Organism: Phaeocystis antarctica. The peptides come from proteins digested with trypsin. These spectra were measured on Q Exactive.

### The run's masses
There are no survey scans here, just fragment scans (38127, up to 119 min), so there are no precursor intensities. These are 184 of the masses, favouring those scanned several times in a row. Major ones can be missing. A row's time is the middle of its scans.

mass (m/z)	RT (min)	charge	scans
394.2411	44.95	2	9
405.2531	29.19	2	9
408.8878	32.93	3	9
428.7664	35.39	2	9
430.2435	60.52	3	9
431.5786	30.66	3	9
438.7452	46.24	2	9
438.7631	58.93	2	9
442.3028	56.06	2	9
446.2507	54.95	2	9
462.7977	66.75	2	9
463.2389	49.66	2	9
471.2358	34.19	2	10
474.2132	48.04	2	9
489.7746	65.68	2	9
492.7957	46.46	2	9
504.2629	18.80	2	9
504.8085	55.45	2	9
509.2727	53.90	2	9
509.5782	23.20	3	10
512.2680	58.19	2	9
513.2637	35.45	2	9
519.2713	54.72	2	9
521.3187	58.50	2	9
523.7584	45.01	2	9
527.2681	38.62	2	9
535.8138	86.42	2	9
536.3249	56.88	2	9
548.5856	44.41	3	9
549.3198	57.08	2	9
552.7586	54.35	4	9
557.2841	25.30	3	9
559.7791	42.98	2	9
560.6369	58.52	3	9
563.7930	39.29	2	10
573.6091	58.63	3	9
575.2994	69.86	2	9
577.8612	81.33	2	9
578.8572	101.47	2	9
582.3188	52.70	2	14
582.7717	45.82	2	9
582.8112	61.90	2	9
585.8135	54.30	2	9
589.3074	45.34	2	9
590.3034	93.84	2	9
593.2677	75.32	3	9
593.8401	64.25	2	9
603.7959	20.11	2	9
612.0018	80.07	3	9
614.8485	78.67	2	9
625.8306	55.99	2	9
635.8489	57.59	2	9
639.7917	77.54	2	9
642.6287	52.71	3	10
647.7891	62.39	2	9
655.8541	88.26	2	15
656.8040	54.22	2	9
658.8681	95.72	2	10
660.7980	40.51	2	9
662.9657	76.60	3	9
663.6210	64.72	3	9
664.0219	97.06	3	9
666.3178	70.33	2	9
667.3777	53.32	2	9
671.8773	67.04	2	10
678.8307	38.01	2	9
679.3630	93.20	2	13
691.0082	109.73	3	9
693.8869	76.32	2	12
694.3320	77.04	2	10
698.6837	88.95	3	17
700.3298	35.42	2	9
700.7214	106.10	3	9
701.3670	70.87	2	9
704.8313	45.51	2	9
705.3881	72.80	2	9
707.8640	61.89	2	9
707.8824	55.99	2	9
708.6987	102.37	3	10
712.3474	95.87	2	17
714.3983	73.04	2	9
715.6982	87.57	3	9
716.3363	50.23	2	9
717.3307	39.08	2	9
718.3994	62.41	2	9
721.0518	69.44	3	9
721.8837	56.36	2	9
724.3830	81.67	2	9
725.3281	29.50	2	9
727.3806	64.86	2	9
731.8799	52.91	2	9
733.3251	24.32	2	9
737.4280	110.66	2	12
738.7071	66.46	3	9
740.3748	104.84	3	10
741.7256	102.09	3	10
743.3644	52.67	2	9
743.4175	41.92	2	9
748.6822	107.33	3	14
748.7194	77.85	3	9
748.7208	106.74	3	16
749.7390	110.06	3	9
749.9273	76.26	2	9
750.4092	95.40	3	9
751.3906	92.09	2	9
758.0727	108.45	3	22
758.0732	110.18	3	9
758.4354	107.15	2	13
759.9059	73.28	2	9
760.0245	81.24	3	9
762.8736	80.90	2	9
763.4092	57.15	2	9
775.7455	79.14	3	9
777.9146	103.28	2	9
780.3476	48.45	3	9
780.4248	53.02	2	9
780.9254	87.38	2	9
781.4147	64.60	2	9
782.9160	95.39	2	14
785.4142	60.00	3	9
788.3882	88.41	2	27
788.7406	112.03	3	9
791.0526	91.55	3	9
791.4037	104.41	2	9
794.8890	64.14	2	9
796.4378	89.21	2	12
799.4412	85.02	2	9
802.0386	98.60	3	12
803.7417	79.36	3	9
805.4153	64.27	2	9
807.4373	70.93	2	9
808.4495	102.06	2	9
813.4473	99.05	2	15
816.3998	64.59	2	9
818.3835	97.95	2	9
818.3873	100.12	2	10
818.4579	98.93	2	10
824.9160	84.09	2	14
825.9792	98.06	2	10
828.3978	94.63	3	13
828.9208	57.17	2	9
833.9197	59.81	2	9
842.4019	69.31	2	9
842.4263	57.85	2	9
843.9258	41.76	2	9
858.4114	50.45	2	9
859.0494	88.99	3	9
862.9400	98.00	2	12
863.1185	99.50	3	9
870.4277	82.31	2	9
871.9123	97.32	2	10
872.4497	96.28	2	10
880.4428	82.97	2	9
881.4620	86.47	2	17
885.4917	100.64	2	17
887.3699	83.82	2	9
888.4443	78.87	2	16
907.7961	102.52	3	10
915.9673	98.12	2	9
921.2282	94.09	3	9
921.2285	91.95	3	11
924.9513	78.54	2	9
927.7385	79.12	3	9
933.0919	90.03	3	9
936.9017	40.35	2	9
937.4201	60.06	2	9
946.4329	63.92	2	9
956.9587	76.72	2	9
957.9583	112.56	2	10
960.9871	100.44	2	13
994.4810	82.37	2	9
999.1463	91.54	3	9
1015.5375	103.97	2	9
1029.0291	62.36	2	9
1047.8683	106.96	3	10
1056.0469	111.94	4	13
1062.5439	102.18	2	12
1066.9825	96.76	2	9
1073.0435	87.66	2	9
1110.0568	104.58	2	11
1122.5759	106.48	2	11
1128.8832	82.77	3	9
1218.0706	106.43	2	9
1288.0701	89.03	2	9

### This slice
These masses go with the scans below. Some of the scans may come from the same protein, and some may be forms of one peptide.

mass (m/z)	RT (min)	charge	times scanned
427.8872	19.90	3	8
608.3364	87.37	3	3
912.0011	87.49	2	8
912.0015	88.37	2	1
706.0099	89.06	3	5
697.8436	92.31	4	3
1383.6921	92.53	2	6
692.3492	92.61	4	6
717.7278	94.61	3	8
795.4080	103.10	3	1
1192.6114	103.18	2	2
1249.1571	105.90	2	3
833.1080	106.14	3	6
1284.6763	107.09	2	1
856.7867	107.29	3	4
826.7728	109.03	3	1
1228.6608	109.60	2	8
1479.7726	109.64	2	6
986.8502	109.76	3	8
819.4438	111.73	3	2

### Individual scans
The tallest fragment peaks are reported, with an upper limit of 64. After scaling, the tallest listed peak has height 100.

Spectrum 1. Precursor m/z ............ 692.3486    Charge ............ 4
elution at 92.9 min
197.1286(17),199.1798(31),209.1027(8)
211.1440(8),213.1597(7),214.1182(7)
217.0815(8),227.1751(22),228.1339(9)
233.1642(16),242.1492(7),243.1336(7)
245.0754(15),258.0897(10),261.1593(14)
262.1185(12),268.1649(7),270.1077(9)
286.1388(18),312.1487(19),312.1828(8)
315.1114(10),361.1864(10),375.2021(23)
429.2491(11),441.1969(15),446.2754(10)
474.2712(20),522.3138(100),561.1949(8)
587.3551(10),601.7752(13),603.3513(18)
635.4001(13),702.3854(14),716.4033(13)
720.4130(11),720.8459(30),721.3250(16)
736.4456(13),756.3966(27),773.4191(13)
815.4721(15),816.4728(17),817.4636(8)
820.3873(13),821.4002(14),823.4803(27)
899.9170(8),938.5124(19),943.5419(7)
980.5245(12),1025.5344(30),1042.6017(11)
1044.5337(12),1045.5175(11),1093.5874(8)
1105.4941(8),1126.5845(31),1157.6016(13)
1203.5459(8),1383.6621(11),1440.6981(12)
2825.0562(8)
Best hit: IFNVLGEPVDELGPC(+57.02)TSDSTLPIHR (prob. 99%)
From: ATP synthase subunit beta (atpB, G9FI98)
Fragment assignments: 197.1286 (internal-PV) | 211.1440 (internal-LP) | 213.1597 (internal-VL) | 214.1182 (internal-NV) | 217.0815 (internal-DE-CO) | 233.1642 (a2) | 243.1336 (internal-EL) | 245.0754 (internal-DE) | 258.0897 (internal-PC(+57.02)) | 261.1593 (b2) | 262.1185 (internal-FN) | 268.1649 (internal-LGP) | 312.1828 (y2) | 315.1114 (internal-GPC(+57.02)) | 361.1864 (internal-FNV) | 375.2021 (b3) | 441.1969 (internal-EPVD) | 446.2754 (a4) | 474.2712 (b4) | 522.3138 (y4) | 561.1949 (internal-PC(+57.02)TSD) | 587.3551 (b5) | 635.4001 (y5) | 720.8459 (y13(2+)) | 736.4456 (y6) | 756.3966 (b7-NH3) | 773.4191 (b7) | 823.4803 (y7) | 938.5124 (y8) | 1025.5344 (y9) | 1126.5845 (y10) | 1383.6621 (y12) | 1440.6981 (y13)

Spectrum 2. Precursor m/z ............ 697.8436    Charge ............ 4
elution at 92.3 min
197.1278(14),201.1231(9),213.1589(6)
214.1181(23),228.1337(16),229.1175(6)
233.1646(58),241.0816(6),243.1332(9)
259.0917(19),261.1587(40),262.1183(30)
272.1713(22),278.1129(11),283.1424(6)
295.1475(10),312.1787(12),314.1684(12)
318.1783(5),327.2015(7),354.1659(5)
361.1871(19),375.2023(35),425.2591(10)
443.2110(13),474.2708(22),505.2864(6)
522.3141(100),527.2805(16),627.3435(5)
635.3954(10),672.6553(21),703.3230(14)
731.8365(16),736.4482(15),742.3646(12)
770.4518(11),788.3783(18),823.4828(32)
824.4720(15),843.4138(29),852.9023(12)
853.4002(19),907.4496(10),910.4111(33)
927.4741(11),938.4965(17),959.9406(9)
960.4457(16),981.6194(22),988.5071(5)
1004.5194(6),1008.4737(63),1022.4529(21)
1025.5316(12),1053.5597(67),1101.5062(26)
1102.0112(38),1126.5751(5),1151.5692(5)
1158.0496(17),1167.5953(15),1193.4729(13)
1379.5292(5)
Best hit: unassigned

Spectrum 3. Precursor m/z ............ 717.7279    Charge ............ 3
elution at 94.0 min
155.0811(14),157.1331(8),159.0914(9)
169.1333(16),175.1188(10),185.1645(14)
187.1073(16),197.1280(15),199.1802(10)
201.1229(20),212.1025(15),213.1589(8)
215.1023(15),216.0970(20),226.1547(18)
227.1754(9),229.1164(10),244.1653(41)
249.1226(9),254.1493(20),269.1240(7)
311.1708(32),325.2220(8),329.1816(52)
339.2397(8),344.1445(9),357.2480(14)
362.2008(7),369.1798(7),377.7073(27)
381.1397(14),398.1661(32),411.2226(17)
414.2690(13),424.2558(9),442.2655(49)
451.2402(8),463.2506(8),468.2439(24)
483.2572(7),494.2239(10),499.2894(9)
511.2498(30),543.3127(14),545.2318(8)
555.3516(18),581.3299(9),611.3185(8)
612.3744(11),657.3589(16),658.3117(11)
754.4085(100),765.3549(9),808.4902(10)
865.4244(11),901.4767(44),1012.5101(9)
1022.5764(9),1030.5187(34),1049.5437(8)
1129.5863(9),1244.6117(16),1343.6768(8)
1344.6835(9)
Best hit: ISQIIGPVVDVEFPNGELPK (prob. 99%)
From: ATP synthase subunit beta (atpB, G9FI98)
Fragment assignments: 155.0811 (internal-GP) | 169.1333 (internal-PV-CO) | 187.1073 (internal-VD-CO) | 197.1280 (internal-PV) | 199.1802 (internal-II-CO) | 201.1229 (b2) | 212.1025 (internal-PN) | 215.1023 (internal-VD) | 216.0970 (internal-SQ) | 226.1547 (y2-H2O) | 227.1754 (internal-II) | 229.1164 (internal-VE) | 244.1653 (y2) | 254.1493 (internal-GPV) | 269.1240 (internal-PNG) | 311.1708 (b3-H2O) | 329.1816 (b3) | 339.2397 (y3-H2O) | 344.1445 (internal-DVE) | 357.2480 (y3) | 377.7073 (y7(2+)) | 398.1661 (internal-PNGE) | 411.2226 (internal-PVVD) | 414.2690 (a4) | 424.2558 (b4-H2O) | 442.2655 (b4) | 451.2402 (y8(2+)) | 511.2498 (internal-PNGEL) | 543.3127 (y5) | 555.3516 (b5) | 612.3744 (b6) | 657.3589 (y6) | 754.4085 (y7) | 808.4902 (b8) | 901.4767 (y8) | 1012.5101 (y9-H2O) | 1030.5187 (y9) | 1129.5863 (y10) | 1244.6117 (y11) | 1343.6768 (y12) | 1344.6835 (y12 13C)

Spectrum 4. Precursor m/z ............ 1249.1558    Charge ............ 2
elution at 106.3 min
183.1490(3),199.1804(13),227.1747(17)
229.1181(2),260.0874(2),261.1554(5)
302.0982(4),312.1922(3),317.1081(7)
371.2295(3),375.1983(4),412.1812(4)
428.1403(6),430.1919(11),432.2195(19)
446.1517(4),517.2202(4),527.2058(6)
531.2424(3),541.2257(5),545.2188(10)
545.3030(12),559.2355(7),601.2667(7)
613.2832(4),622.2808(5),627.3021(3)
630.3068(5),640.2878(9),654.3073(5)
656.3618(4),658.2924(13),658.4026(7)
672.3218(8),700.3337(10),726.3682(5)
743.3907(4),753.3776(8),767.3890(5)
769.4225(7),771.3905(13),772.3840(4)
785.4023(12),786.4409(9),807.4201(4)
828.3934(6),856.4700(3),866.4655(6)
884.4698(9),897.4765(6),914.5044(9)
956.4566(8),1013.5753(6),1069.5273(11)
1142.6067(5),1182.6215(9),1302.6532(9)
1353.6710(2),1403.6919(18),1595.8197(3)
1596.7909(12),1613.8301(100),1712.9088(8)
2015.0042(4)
Best hit: LIIGSGDEVPITC(+57.02)EVQQLLGNNK (prob. 99%)
From: ATP synthase subunit beta (atpB, G9FI98)
Fragment assignments: 199.1804 (a2) | 227.1747 (b2) | 229.1181 (internal-EV) | 260.0874 (internal-SGD) | 261.1554 (y2) | 302.0982 (internal-GDE) | 312.1922 (internal-PIT) | 317.1081 (internal-GSGD) | 371.2295 (internal-IIGS) | 375.1983 (y3) | 432.2195 (y4) | 545.3030 (y5) | 601.2667 (internal-PITC(+57.02)E) | 656.3618 (b7) | 700.3337 (internal-PITC(+57.02)EV) | 767.3890 (b8-H2O) | 769.4225 (y7-NH3) | 785.4023 (b8) | 786.4409 (y7) | 807.4201 (y14(2+)) | 866.4655 (b9-H2O) | 884.4698 (b9) | 897.4765 (y8-NH3) | 914.5044 (y8) | 1013.5753 (y9) | 1142.6067 (y10) | 1302.6532 (y11) | 1403.6919 (y12) | 1595.8197 (y14-H2O) | 1596.7909 (y14-NH3) | 1613.8301 (y14) | 1712.9088 (y15)

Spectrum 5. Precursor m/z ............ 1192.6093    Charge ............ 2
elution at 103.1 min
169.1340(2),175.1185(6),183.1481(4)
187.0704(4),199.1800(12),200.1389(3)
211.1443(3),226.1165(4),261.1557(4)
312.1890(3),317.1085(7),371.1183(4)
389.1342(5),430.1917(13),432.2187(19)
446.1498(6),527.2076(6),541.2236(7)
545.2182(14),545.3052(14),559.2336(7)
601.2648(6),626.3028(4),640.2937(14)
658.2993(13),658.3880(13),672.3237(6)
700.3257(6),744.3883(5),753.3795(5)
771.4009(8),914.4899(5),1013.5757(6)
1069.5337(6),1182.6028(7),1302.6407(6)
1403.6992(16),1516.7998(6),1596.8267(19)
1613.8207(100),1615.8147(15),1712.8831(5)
Relative to scan 4, the neutral mass is about 113.09 Da lighter. Recurring here: that scan's y4, y5, y8, y9, y11, y12, y14 and y15. Shifted by that mass: scan 4's b8 to 672.3237 (b7 here).
Best hit: IIGSGDEVPITC(+57.02)EVQQLLGNNK (prob. 99%)
From: ATP synthase subunit beta (atpB, G9FI98)
Fragment assignments: 183.1481 (internal-PI-CO) | 199.1800 (a2) | 211.1443 (internal-PI) | 261.1557 (y2) | 312.1890 (internal-PIT) | 317.1085 (internal-GSGD) | 432.2187 (y4) | 545.3052 (y5) | 601.2648 (internal-PITC(+57.02)E) | 658.3880 (y6) | 672.3237 (b7) | 753.3795 (b8-H2O) | 771.4009 (b8) | 914.4899 (y8) | 1013.5757 (y9) | 1302.6407 (y11) | 1403.6992 (y12) | 1516.7998 (y13) | 1596.8267 (y14-NH3) | 1613.8207 (y14) | 1712.8831 (y15)

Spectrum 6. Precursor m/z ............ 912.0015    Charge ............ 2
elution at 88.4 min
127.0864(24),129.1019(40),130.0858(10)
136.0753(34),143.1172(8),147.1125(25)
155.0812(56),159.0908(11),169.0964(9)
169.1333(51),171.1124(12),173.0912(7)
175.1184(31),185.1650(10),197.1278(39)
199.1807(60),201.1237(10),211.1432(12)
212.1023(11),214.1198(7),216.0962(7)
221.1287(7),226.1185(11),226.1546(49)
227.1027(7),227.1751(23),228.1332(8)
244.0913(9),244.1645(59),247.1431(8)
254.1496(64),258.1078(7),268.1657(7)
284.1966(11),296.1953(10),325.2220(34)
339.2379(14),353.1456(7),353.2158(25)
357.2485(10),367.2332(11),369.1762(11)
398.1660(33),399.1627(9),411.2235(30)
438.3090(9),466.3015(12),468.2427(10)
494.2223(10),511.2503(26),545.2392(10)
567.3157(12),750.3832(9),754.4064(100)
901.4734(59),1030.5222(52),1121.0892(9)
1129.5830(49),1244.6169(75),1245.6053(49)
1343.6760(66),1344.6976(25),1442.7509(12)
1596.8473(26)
Compared with scan 3, this peptide measures about 328.17 Da lighter. Recurring here: scan 3's y2, y3, y7, y8, y9, y10, y11 and y12. Shifted by that mass: that scan's b5 to 227.1751 (b2 here), b6 to 284.1966 (b3 here).
Best hit: IIGPVVDVEFPNGELPK (prob. 99%)
From: ATP synthase subunit beta (atpB, G9FI98)
Fragment assignments: 127.0864 (internal-GP-CO) | 129.1019 (y1-H2O) | 130.0858 (y1-NH3) | 143.1172 (internal-IG-CO) | 147.1125 (y1) | 155.0812 (internal-GP) | 169.1333 (internal-PV-CO) | 171.1124 (internal-IG) | 197.1278 (internal-PV) | 199.1807 (a2) | 211.1432 (internal-LP) | 212.1023 (internal-PN) | 226.1546 (y2-H2O) | 227.1751 (b2) | 244.1645 (y2) | 254.1496 (internal-GPV) | 268.1657 (internal-IGP) | 284.1966 (b3) | 296.1953 (internal-PVV) | 339.2379 (y3-H2O) | 353.2158 (internal-GPVV) | 357.2485 (y3) | 367.2332 (internal-IGPV) | 398.1660 (internal-PNGE) | 411.2235 (internal-PVVD) | 511.2503 (internal-PNGEL) | 754.4064 (y7) | 901.4734 (y8) | 1030.5222 (y9) | 1129.5830 (y10) | 1244.6169 (y11) | 1343.6760 (y12) | 1442.7509 (y13) | 1596.8473 (y15)

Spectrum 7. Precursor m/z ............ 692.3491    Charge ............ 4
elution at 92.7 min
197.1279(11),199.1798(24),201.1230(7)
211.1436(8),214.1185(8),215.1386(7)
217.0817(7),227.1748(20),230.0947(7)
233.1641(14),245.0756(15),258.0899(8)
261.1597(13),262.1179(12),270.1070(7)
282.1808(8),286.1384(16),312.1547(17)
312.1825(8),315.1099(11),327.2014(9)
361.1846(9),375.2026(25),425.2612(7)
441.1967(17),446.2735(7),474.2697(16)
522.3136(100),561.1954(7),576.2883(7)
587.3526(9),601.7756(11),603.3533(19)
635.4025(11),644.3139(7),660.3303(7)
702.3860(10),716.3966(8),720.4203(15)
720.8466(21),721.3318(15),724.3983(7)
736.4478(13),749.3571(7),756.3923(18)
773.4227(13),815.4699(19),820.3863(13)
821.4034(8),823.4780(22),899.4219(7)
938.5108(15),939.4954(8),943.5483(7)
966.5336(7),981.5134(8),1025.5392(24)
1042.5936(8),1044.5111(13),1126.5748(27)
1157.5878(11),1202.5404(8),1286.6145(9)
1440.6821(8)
The same precursor as scan 1 and at about the same time. Recurring here: that scan's y5, y6, y7, y8, y9, y10, y13 and y13(2+).
Best hit: IFNVLGEPVDELGPC(+57.02)TSDSTLPIHR (prob. 99%)
From: ATP synthase subunit beta (atpB, G9FI98)
Fragment assignments: 197.1279 (internal-PV) | 211.1436 (internal-LP) | 214.1185 (internal-NV) | 215.1386 (internal-TL) | 217.0817 (internal-DE-CO) | 230.0947 (internal-PC(+57.02)-CO) | 233.1641 (a2) | 245.0756 (internal-DE) | 258.0899 (internal-PC(+57.02)) | 261.1597 (b2) | 262.1179 (internal-FN) | 312.1547 (internal-PVD) | 312.1825 (y2) | 315.1099 (internal-GPC(+57.02)) | 327.2014 (internal-NVL) | 361.1846 (internal-FNV) | 375.2026 (b3) | 425.2612 (y3) | 441.1967 (internal-EPVD) | 446.2735 (a4) | 474.2697 (b4) | 522.3136 (y4) | 561.1954 (internal-PC(+57.02)TSD) | 587.3526 (b5) | 635.4025 (y5) | 720.8466 (y13(2+)) | 736.4478 (y6) | 756.3923 (b7-NH3) | 773.4227 (b7) | 823.4780 (y7) | 899.4219 (y16(2+)) | 938.5108 (y8) | 1025.5392 (y9) | 1126.5748 (y10) | 1286.6145 (y11) | 1440.6821 (y13)

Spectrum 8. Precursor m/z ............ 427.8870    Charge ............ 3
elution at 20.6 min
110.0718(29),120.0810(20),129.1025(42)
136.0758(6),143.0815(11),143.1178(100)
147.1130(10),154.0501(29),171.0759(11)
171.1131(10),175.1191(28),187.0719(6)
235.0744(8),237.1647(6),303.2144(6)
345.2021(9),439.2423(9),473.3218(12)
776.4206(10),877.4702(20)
Best hit: AVSM(+15.99)TSTDGLKR (prob. 99%)
From: ATP synthase subunit beta (atpB, G9FI98)
Fragment assignments: 143.1178 (a2) | 171.1131 (b2) | 175.1191 (y1) | 235.0744 (internal-SM(+15.99)) | 237.1647 (y4(2+)) | 303.2144 (y2) | 345.2021 (y6(2+)) | 439.2423 (y8(2+)) | 473.3218 (y4) | 776.4206 (y7) | 877.4702 (y8)

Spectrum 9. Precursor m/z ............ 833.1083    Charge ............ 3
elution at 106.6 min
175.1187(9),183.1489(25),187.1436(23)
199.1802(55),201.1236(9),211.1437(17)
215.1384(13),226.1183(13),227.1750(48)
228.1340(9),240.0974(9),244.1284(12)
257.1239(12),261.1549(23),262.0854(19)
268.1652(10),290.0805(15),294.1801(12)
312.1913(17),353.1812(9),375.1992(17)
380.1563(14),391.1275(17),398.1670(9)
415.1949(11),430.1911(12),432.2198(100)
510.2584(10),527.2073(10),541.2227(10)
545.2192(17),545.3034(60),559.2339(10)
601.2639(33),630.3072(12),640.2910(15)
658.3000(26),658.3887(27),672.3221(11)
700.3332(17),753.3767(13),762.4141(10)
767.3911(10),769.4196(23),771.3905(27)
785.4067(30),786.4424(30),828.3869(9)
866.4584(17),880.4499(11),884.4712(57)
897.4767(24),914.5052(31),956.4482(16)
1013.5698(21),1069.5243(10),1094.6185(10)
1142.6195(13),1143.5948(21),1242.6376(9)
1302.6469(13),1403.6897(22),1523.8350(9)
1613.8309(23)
The same neutral mass as scan 4, in a different charge state and at about the same time. Recurring here: that scan's y5, y7, y8, y9, y10, y11, y12 and y14.
Best hit: LIIGSGDEVPITC(+57.02)EVQQLLGNNK (prob. 99%)
From: ATP synthase subunit beta (atpB, G9FI98)
Fragment assignments: 183.1489 (internal-PI-CO) | 187.1436 (internal-IT-CO) | 199.1802 (a2) | 211.1437 (internal-PI) | 215.1384 (internal-IT) | 227.1750 (b2) | 228.1340 (internal-VQ) | 244.1284 (y2-NH3) | 257.1239 (internal-QQ) | 261.1549 (y2) | 262.0854 (internal-TC(+57.02)) | 290.0805 (internal-C(+57.02)E) | 294.1801 (internal-PIT-H2O) | 312.1913 (internal-PIT) | 375.1992 (y3) | 391.1275 (internal-TC(+57.02)E) | 415.1949 (y4-NH3) | 432.2198 (y4) | 545.3034 (y5) | 601.2639 (internal-PITC(+57.02)E) | 658.3887 (y6) | 700.3332 (internal-PITC(+57.02)EV) | 767.3911 (b8-H2O) | 769.4196 (y7-NH3) | 785.4067 (b8) | 786.4424 (y7) | 866.4584 (b9-H2O) | 884.4712 (b9) | 897.4767 (y8-NH3) | 914.5052 (y8) | 1013.5698 (y9) | 1094.6185 (b11) | 1142.6195 (y10) | 1302.6469 (y11) | 1403.6897 (y12) | 1613.8309 (y14)

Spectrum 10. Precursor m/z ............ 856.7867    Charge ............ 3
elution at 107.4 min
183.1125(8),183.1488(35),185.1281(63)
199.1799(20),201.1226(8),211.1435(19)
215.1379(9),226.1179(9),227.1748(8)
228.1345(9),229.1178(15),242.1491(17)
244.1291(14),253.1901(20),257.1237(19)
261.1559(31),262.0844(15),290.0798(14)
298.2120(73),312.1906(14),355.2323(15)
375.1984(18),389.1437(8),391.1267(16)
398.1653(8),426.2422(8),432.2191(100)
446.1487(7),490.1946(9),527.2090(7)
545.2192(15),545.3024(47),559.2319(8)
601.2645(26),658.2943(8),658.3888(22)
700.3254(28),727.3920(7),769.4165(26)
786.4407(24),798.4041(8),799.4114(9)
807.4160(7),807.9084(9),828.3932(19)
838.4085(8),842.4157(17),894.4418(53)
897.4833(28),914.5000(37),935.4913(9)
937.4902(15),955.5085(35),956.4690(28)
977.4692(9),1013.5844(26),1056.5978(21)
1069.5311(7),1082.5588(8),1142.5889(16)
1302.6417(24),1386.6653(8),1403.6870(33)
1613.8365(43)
Relative to scan 9, the neutral mass is about 71.04 Da heavier. Recurring here: scan 9's y5, y6, y7, y8, y9, y11, y12 and y14. Moved by the same mass: scan 9's b2 to 298.2120 (b3 here), b9 to 955.5085 (b10 here).
Best hit: ALIIGSGDEVPITC(+57.02)EVQQLLGNNK (prob. 99%)
From: ATP synthase subunit beta (atpB, G9FI98)
Fragment assignments: 183.1488 (internal-PI-CO) | 185.1281 (b2) | 199.1799 (internal-LI-CO) | 201.1226 (internal-EV-CO) | 211.1435 (internal-PI) | 215.1379 (internal-IT) | 227.1748 (internal-LI) | 228.1345 (internal-VQ) | 229.1178 (internal-EV) | 242.1491 (internal-QL) | 244.1291 (y2-NH3) | 257.1237 (internal-QQ) | 261.1559 (y2) | 262.0844 (internal-TC(+57.02)) | 290.0798 (internal-C(+57.02)E) | 298.2120 (b3) | 312.1906 (internal-PIT) | 355.2323 (internal-QLL) | 375.1984 (y3) | 391.1267 (internal-TC(+57.02)E) | 432.2191 (y4) | 490.1946 (internal-TC(+57.02)EV) | 545.3024 (y5) | 601.2645 (internal-PITC(+57.02)E) | 658.3888 (y6) | 727.3920 (b8) | 769.4165 (y7-NH3) | 786.4407 (y7) | 798.4041 (y14-H2O(2+)) | 807.4160 (y14(2+)) | 897.4833 (y8-NH3) | 914.5000 (y8) | 937.4902 (b10-H2O) | 955.5085 (b10) | 1013.5844 (y9) | 1302.6417 (y11) | 1386.6653 (y12-NH3) | 1403.6870 (y12) | 1613.8365 (y14)

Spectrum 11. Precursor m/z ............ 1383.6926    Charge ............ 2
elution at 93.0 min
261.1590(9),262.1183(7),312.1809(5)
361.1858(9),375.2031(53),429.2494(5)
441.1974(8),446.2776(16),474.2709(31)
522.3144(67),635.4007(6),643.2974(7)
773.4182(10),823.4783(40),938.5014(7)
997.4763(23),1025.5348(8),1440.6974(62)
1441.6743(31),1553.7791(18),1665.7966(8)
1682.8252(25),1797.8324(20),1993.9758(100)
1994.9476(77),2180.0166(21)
The same neutral mass as scan 7, at another charge and at about the same time. Shared peaks include that scan's b7, y2, y4, y5, y7, y8, y9 and y13.
Best hit: IFNVLGEPVDELGPC(+57.02)TSDSTLPIHR (prob. 99%)
From: ATP synthase subunit beta (atpB, G9FI98)
Fragment assignments: 261.1590 (b2) | 262.1183 (internal-FN) | 312.1809 (y2) | 361.1858 (internal-FNV) | 375.2031 (b3) | 441.1974 (internal-EPVD) | 446.2776 (a4) | 474.2709 (b4) | 522.3144 (y4) | 635.4007 (y5) | 773.4182 (b7) | 823.4783 (y7) | 938.5014 (y8) | 997.4763 (y18(2+)) | 1025.5348 (y9) | 1440.6974 (y13) | 1553.7791 (y14) | 1665.7966 (y15-NH3) | 1682.8252 (y15) | 1797.8324 (y16) | 1993.9758 (y18) | 2180.0166 (y20)

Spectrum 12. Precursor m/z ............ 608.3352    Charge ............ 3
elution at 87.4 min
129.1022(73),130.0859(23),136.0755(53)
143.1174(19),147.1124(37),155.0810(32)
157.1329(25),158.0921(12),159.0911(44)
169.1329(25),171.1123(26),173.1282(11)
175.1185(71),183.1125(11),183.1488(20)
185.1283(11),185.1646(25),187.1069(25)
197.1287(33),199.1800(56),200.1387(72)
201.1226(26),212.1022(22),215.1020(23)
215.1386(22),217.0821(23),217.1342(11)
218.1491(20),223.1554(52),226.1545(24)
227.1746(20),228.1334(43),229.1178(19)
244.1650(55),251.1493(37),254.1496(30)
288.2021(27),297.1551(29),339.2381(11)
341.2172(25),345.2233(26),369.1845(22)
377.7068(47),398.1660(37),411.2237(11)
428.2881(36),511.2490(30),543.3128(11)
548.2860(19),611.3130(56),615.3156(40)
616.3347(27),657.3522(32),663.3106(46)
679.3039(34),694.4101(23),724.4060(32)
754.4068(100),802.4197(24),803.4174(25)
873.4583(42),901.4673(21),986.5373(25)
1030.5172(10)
The same neutral mass as scan 6, at another charge. The peaks in common include scan 6's b2, y1, y2, y7, y8 and y9.
Best hit: IIGPVVDVEFPNGELPK (prob. 99%)
From: ATP synthase subunit beta (atpB, G9FI98)
Fragment assignments: 129.1022 (y1-H2O) | 130.0859 (y1-NH3) | 147.1124 (y1) | 199.1800 (a2) | 226.1545 (y2-H2O) | 227.1746 (b2) | 244.1650 (y2) | 254.1496 (internal-GPV) | 339.2381 (y3-H2O) | 377.7068 (y7(2+)) | 398.1660 (internal-PNGE) | 411.2237 (internal-PVVD) | 511.2490 (internal-PNGEL) | 543.3128 (y5) | 657.3522 (y6) | 694.4101 (b7) | 754.4068 (y7) | 901.4673 (y8) | 1030.5172 (y9)

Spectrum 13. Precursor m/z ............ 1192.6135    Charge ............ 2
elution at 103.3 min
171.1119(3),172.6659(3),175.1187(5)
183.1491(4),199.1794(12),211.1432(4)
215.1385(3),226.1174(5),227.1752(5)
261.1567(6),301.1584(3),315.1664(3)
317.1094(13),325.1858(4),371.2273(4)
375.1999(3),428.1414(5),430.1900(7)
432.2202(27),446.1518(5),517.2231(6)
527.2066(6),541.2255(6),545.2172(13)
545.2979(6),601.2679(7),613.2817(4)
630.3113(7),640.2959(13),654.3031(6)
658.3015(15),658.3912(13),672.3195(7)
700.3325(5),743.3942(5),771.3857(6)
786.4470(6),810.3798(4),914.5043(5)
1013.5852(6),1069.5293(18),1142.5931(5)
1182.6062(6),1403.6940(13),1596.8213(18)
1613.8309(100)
Same precursor as scan 5 and at about the same time. Recurring here: scan 5's y2, y4, y5, y6, y8, y9, y12 and y14.
Best hit: IIGSGDEVPITC(+57.02)EVQQLLGNNK (prob. 99%)
From: ATP synthase subunit beta (atpB, G9FI98)
Fragment assignments: 171.1119 (internal-IG) | 183.1491 (internal-PI-CO) | 199.1794 (a2) | 211.1432 (internal-PI) | 215.1385 (internal-IT) | 227.1752 (b2) | 261.1567 (y2) | 315.1664 (internal-IGSG) | 317.1094 (internal-GSGD) | 371.2273 (b4) | 375.1999 (y3) | 432.2202 (y4) | 545.2979 (y5) | 601.2679 (internal-PITC(+57.02)E) | 654.3031 (b7-H2O) | 658.3912 (y6) | 672.3195 (b7) | 700.3325 (internal-PITC(+57.02)EV) | 743.3942 (a8) | 771.3857 (b8) | 786.4470 (y7) | 914.5043 (y8) | 1013.5852 (y9) | 1403.6940 (y12) | 1596.8213 (y14-NH3) | 1613.8309 (y14)

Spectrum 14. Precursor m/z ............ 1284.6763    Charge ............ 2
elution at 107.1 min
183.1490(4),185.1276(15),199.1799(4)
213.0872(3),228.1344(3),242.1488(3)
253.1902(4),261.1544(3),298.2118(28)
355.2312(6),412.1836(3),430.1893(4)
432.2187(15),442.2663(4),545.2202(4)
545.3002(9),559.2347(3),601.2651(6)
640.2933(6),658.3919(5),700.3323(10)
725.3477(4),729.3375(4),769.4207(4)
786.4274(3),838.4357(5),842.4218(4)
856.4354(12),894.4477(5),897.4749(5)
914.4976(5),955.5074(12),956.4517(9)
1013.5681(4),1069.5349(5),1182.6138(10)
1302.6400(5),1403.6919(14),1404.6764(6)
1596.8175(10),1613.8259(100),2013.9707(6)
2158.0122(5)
Same neutral mass as scan 10, at another charge and at about the same time. Recurring here: that scan's y4, y5, y6, y8, y9, y11, y12 and y14.
Best hit: ALIIGSGDEVPITC(+57.02)EVQQLLGNNK (prob. 99%)
From: ATP synthase subunit beta (atpB, G9FI98)
Fragment assignments: 185.1276 (b2) | 228.1344 (internal-VQ) | 242.1488 (internal-QL) | 261.1544 (y2) | 298.2118 (b3) | 355.2312 (internal-QLL) | 432.2187 (y4) | 545.3002 (y5) | 601.2651 (internal-PITC(+57.02)E) | 658.3919 (y6) | 700.3323 (internal-PITC(+57.02)EV) | 769.4207 (y7-NH3) | 838.4357 (b9-H2O) | 856.4354 (b9) | 897.4749 (y8-NH3) | 914.4976 (y8) | 955.5074 (b10) | 1013.5681 (y9) | 1302.6400 (y11) | 1403.6919 (y12) | 1596.8175 (y14-NH3) | 1613.8259 (y14) | 2013.9707 (y18) | 2158.0122 (y20)

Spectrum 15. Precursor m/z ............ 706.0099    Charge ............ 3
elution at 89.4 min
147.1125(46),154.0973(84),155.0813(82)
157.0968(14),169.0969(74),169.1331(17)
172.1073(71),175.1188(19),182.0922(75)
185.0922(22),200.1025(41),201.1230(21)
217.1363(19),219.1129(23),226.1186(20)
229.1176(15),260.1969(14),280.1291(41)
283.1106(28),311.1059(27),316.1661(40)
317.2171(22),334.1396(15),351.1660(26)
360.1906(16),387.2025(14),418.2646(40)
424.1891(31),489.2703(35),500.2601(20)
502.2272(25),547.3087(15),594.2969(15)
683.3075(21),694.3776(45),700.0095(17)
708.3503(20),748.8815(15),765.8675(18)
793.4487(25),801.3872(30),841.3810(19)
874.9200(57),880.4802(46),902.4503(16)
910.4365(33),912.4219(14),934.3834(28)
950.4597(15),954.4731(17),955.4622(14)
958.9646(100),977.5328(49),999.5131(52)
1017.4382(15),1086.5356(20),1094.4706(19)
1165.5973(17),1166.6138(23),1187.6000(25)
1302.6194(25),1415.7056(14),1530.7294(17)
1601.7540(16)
Best hit: not identified

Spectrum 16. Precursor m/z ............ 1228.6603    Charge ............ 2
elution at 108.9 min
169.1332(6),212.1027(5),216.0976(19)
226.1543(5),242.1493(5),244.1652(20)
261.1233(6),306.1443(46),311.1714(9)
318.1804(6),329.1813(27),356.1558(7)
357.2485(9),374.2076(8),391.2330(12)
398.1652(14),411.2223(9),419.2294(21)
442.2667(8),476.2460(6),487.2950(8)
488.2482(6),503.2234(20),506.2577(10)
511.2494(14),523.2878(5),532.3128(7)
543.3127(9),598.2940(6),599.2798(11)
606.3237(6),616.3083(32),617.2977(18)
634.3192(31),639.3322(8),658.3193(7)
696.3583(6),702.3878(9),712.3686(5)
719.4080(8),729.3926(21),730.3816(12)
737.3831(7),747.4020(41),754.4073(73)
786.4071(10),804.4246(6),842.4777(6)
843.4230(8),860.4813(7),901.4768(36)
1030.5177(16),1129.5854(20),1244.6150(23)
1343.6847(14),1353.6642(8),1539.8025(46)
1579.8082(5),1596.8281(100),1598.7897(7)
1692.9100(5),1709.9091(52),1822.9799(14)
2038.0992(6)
Against scan 3, the neutral mass is about 305.14 Da heavier. The peaks in common include that scan's y3, y5, y7, y8, y9, y10, y11 and y12. Moved by the same mass: that scan's b2 to 506.2577 (b5 here), b3 to 634.3192 (b6 here), b4 to 747.4020 (b7 here), b5 to 860.4813 (b8 here).
Best hit: TGFISQIIGPVVDVEFPNGELPK (prob. 99%)
From: ATP synthase subunit beta (atpB, G9FI98)
Fragment assignments: 212.1027 (internal-PN) | 216.0976 (internal-SQ) | 226.1543 (y2-H2O) | 242.1493 (internal-QI) | 244.1652 (y2) | 306.1443 (b3) | 311.1714 (internal-ISQ-H2O) | 318.1804 (internal-GFI) | 329.1813 (internal-ISQ) | 357.2485 (y3) | 391.2330 (a4) | 398.1652 (internal-PNGE) | 411.2223 (internal-PVVD) | 419.2294 (b4) | 442.2667 (internal-ISQI) | 476.2460 (internal-FISQ) | 488.2482 (b5-H2O) | 506.2577 (b5) | 511.2494 (internal-PNGEL) | 543.3127 (y5) | 606.3237 (a6) | 616.3083 (b6-H2O) | 617.2977 (b6-NH3) | 634.3192 (b6) | 639.3322 (internal-PVVDVE) | 719.4080 (a7) | 729.3926 (b7-H2O) | 730.3816 (b7-NH3) | 737.3831 (y7-NH3) | 747.4020 (b7) | 754.4073 (y7) | 842.4777 (b8-H2O) | 860.4813 (b8) | 901.4768 (y8) | 1030.5177 (y9) | 1129.5854 (y10) | 1244.6150 (y11) | 1343.6847 (y12) | 1539.8025 (y14) | 1579.8082 (y15-NH3) | 1596.8281 (y15) | 1709.9091 (y16) | 1822.9799 (y17) | 2038.0992 (y19)

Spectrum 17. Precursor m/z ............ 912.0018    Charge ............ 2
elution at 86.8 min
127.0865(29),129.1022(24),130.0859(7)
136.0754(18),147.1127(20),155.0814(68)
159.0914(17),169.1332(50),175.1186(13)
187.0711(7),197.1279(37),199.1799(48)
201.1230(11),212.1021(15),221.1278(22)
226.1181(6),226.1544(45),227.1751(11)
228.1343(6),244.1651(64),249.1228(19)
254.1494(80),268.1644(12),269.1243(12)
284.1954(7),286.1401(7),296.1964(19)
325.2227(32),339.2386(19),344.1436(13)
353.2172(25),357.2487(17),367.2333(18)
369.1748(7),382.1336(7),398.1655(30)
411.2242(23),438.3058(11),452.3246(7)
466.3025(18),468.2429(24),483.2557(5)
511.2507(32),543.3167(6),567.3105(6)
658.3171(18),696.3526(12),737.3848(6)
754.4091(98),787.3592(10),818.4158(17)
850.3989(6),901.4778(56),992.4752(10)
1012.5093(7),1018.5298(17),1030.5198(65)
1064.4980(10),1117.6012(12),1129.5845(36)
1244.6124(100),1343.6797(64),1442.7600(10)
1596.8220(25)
Same precursor as scan 6, but 2 min earlier. The peaks in common include scan 6's y7, y8, y9, y10, y11, y12, y13 and y15.
Best hit: IIGPVVDVEFPNGELPK (prob. 99%)
From: ATP synthase subunit beta (atpB, G9FI98)
Fragment assignments: 127.0865 (internal-GP-CO) | 129.1022 (y1-H2O) | 130.0859 (y1-NH3) | 147.1127 (y1) | 155.0814 (internal-GP) | 169.1332 (internal-PV-CO) | 187.0711 (internal-GE) | 197.1279 (internal-PV) | 199.1799 (a2) | 212.1021 (internal-PN) | 226.1544 (y2-H2O) | 227.1751 (b2) | 244.1651 (y2) | 254.1494 (internal-GPV) | 268.1644 (internal-IGP) | 269.1243 (internal-PNG) | 284.1954 (b3) | 296.1964 (internal-PVV) | 339.2386 (y3-H2O) | 344.1436 (internal-DVE) | 353.2172 (internal-GPVV) | 357.2487 (y3) | 367.2333 (internal-IGPV) | 398.1655 (internal-PNGE) | 411.2242 (internal-PVVD) | 511.2507 (internal-PNGEL) | 543.3167 (y5) | 737.3848 (y7-NH3) | 754.4091 (y7) | 901.4778 (y8) | 1012.5093 (y9-H2O) | 1030.5198 (y9) | 1129.5845 (y10) | 1244.6124 (y11) | 1343.6797 (y12) | 1442.7600 (y13) | 1596.8220 (y15)

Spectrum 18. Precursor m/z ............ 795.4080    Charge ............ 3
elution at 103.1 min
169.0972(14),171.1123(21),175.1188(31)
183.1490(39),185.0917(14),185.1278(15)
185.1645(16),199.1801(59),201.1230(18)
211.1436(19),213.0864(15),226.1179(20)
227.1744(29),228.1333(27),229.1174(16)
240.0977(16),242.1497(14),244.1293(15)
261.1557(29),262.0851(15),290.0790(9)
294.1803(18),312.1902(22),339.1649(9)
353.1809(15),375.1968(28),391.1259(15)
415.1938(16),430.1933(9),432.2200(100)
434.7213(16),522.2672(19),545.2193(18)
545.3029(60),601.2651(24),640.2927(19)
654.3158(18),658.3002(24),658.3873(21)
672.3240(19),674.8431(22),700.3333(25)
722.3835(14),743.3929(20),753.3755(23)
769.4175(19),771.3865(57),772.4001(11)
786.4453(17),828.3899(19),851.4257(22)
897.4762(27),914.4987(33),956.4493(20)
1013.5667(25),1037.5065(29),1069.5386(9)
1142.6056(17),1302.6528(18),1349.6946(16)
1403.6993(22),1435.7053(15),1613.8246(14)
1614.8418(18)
Same neutral mass as scan 5, in a different charge state and at about the same time. The peaks in common include that scan's y4, y5, y6, y8, y9, y11, y12 and y14.
Best hit: IIGSGDEVPITC(+57.02)EVQQLLGNNK (prob. 99%)
From: ATP synthase subunit beta (atpB, G9FI98)
Fragment assignments: 171.1123 (internal-IG) | 183.1490 (internal-PI-CO) | 199.1801 (a2) | 201.1230 (internal-EV-CO) | 211.1436 (internal-PI) | 227.1744 (b2) | 228.1333 (internal-VQ) | 229.1174 (internal-EV) | 242.1497 (internal-QL) | 244.1293 (y2-NH3) | 261.1557 (y2) | 262.0851 (internal-TC(+57.02)) | 290.0790 (internal-C(+57.02)E) | 294.1803 (internal-PIT-H2O) | 312.1902 (internal-PIT) | 375.1968 (y3) | 391.1259 (internal-TC(+57.02)E) | 415.1938 (y4-NH3) | 432.2200 (y4) | 545.3029 (y5) | 601.2651 (internal-PITC(+57.02)E) | 654.3158 (b7-H2O) | 658.3873 (y6) | 672.3240 (b7) | 700.3333 (internal-PITC(+57.02)EV) | 743.3929 (a8) | 753.3755 (b8-H2O) | 769.4175 (y7-NH3) | 771.3865 (b8) | 786.4453 (y7) | 897.4762 (y8-NH3) | 914.4987 (y8) | 1013.5667 (y9) | 1142.6056 (y10) | 1302.6528 (y11) | 1403.6993 (y12) | 1613.8246 (y14) | 1614.8418 (y14 13C)

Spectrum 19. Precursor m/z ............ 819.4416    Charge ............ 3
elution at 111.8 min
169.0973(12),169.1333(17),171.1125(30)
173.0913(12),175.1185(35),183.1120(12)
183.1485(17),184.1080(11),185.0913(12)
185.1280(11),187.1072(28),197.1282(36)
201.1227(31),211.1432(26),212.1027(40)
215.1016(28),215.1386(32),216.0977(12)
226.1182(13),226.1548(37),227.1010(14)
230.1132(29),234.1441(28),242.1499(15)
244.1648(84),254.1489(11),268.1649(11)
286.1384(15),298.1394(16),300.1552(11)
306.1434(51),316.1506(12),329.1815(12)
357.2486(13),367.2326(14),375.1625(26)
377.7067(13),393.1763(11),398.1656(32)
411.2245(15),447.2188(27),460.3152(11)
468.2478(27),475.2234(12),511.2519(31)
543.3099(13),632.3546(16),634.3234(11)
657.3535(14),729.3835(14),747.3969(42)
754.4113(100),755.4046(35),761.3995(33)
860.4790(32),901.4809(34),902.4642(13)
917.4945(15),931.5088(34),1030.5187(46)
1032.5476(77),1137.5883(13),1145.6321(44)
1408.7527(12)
The same neutral mass as scan 16, in a different charge state, but 3 min later. Shared peaks include that scan's b7, b8, y2, y3, y5, y7, y8 and y9.
Best hit: TGFISQIIGPVVDVEFPNGELPK (prob. 98%)
From: ATP synthase subunit beta (atpB, G9FI98)
Fragment assignments: 226.1548 (y2-H2O) | 244.1648 (y2) | 254.1489 (internal-GPV) | 268.1649 (internal-IGP) | 300.1552 (internal-GEL) | 306.1434 (b3) | 329.1815 (y6(2+)) | 357.2486 (y3) | 367.2326 (internal-IGPV) | 377.7067 (y7(2+)) | 398.1656 (internal-PNGE) | 411.2245 (internal-PVVD) | 511.2519 (internal-PNGEL) | 543.3099 (y5) | 634.3234 (b6) | 657.3535 (y6) | 729.3835 (b7-H2O) | 747.3969 (b7) | 754.4113 (y7) | 761.3995 (y14-H2O(2+)) | 860.4790 (b8) | 901.4809 (y8) | 917.4945 (b9) | 1030.5187 (y9)

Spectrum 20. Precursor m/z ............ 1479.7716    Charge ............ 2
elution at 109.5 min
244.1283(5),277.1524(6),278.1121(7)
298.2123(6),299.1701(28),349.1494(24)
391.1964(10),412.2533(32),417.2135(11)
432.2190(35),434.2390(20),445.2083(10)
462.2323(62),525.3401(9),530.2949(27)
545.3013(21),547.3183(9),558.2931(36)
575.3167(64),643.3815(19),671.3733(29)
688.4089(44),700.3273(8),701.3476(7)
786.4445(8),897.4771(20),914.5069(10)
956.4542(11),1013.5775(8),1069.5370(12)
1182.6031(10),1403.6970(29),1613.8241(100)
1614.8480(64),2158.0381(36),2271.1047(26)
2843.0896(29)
Against scan 10, this peptide measures about 390.19 Da heavier. Shared peaks include scan 10's y4, y5, y7, y8, y9, y12 and y14. Moved by the same mass: that scan's b2 to 575.3167 (b5 here), b3 to 688.4089 (b6 here).
Best hit: IYNALIIGSGDEVPITC(+57.02)EVQQLLGNNK (prob. 99%)
From: ATP synthase subunit beta (atpB, G9FI98)
Fragment assignments: 244.1283 (y2-NH3) | 277.1524 (b2) | 278.1121 (internal-YN) | 298.2123 (internal-ALI) | 299.1701 (internal-NAL) | 349.1494 (internal-YNA) | 391.1964 (b3) | 412.2533 (internal-NALI) | 432.2190 (y4) | 434.2390 (a4) | 445.2083 (b4-NH3) | 462.2323 (b4) | 545.3013 (y5) | 547.3183 (a5) | 558.2931 (b5-NH3) | 575.3167 (b5) | 671.3733 (b6-NH3) | 688.4089 (b6) | 700.3273 (internal-PITC(+57.02)EV) | 786.4445 (y7) | 897.4771 (y8-NH3) | 914.5069 (y8) | 1013.5775 (y9) | 1403.6970 (y12) | 1613.8241 (y14) | 2158.0381 (y20) | 2271.1047 (y21)

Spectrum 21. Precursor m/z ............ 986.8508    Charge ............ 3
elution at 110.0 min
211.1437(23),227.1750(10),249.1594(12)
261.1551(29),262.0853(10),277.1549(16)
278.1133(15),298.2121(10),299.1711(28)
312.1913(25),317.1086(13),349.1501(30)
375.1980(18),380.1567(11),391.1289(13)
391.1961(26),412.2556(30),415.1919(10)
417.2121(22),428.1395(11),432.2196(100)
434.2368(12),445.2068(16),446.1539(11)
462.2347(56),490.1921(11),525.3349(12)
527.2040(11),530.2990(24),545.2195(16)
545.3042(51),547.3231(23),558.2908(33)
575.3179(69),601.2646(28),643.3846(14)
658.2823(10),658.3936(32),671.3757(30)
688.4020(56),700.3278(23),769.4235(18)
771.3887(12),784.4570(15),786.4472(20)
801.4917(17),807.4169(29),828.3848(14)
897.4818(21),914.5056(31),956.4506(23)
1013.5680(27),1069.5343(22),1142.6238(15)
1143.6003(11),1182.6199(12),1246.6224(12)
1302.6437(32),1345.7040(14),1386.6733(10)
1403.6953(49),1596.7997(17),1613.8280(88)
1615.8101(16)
Same neutral mass as scan 20, in a different charge state and at about the same time. Shared peaks include that scan's b6, y4, y5, y7, y8, y9, y12 and y14.
Best hit: IYNALIIGSGDEVPITC(+57.02)EVQQLLGNNK (prob. 99%)
From: ATP synthase subunit beta (atpB, G9FI98)
Fragment assignments: 211.1437 (internal-PI) | 227.1750 (internal-LI) | 249.1594 (a2) | 261.1551 (y2) | 262.0853 (internal-TC(+57.02)) | 277.1549 (b2) | 278.1133 (internal-YN) | 298.2121 (internal-ALI) | 299.1711 (internal-NAL) | 312.1913 (internal-PIT) | 317.1086 (internal-GSGD) | 349.1501 (internal-YNA) | 375.1980 (y3) | 391.1289 (internal-TC(+57.02)E) | 391.1961 (b3) | 412.2556 (internal-NALI) | 415.1919 (y4-NH3) | 432.2196 (y4) | 434.2368 (a4) | 445.2068 (b4-NH3) | 462.2347 (b4) | 545.3042 (y5) | 547.3231 (a5) | 558.2908 (b5-NH3) | 575.3179 (b5) | 601.2646 (internal-PITC(+57.02)E) | 658.3936 (y6) | 671.3757 (b6-NH3) | 688.4020 (b6) | 700.3278 (internal-PITC(+57.02)EV) | 769.4235 (y7-NH3) | 784.4570 (b7-NH3) | 786.4472 (y7) | 801.4917 (b7) | 807.4169 (y14(2+)) | 897.4818 (y8-NH3) | 914.5056 (y8) | 1013.5680 (y9) | 1142.6238 (y10) | 1246.6224 (b12) | 1302.6437 (y11) | 1345.7040 (b13) | 1386.6733 (y12-NH3) | 1403.6953 (y12) | 1596.7997 (y14-NH3) | 1613.8280 (y14)

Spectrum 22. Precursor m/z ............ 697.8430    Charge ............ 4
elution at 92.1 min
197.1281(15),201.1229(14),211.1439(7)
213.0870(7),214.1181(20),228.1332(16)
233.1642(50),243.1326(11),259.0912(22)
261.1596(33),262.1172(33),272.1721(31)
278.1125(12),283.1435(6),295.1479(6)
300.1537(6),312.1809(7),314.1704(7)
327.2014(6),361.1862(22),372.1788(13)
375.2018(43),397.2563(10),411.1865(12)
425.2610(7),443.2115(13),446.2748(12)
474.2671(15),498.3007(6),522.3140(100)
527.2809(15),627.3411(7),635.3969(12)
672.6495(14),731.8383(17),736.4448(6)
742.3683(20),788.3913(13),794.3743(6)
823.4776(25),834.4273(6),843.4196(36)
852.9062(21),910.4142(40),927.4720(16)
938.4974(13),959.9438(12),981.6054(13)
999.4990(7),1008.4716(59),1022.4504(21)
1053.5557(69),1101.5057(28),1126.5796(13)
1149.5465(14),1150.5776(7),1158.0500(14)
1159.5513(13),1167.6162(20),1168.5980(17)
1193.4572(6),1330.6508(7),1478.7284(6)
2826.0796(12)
Best hit: not identified

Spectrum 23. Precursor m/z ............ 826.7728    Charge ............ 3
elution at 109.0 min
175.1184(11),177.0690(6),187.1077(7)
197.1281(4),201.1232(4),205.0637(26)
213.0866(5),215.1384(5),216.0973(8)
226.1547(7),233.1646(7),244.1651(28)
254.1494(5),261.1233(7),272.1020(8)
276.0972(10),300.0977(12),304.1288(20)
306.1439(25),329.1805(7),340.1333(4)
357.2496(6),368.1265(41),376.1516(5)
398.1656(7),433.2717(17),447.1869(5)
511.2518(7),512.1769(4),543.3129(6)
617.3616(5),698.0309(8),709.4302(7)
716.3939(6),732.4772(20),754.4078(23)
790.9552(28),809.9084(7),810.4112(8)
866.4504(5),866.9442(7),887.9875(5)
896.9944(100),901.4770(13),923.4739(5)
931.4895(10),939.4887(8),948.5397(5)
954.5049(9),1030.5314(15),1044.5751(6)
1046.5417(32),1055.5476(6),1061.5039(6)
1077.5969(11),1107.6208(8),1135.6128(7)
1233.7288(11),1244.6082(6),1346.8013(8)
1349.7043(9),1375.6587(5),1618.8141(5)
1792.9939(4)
Best hit: not identified

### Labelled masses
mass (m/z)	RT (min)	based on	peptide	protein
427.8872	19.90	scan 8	AVSM(+15.99)TSTDGLKR	atpB
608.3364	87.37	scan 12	IIGPVVDVEFPNGELPK	atpB
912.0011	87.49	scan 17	IIGPVVDVEFPNGELPK	atpB
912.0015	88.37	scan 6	IIGPVVDVEFPNGELPK	atpB
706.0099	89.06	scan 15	unassigned	-
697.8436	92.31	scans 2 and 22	unassigned	-
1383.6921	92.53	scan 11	IFNVLGEPVDELGPC(+57.02)TSDSTLPIHR	atpB
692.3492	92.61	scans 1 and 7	IFNVLGEPVDELGPC(+57.02)TSDSTLPIHR	atpB
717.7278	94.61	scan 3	ISQIIGPVVDVEFPNGELPK	atpB
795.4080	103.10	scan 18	IIGSGDEVPITC(+57.02)EVQQLLGNNK	atpB
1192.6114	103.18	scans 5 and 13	IIGSGDEVPITC(+57.02)EVQQLLGNNK	atpB
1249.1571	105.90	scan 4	LIIGSGDEVPITC(+57.02)EVQQLLGNNK	atpB
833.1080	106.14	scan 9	LIIGSGDEVPITC(+57.02)EVQQLLGNNK	atpB
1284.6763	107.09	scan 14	ALIIGSGDEVPITC(+57.02)EVQQLLGNNK	atpB
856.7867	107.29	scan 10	ALIIGSGDEVPITC(+57.02)EVQQLLGNNK	atpB
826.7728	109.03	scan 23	unassigned	-
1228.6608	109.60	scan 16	TGFISQIIGPVVDVEFPNGELPK	atpB
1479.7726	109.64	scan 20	IYNALIIGSGDEVPITC(+57.02)EVQQLLGNNK	atpB
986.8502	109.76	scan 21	IYNALIIGSGDEVPITC(+57.02)EVQQLLGNNK	atpB
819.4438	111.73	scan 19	TGFISQIIGPVVDVEFPNGELPK	atpB

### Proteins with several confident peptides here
- Scans 1, 3, 4, 5, 6, 7, 8, 9, 10, 11, 12, 13, 14, 16, 17, 18, 19, 20 and 21: 9 peptides of ATP synthase subunit beta (atpB, G9FI98). These scans cover residues 8-57, 60-71 and 94-118 of its 475 residues.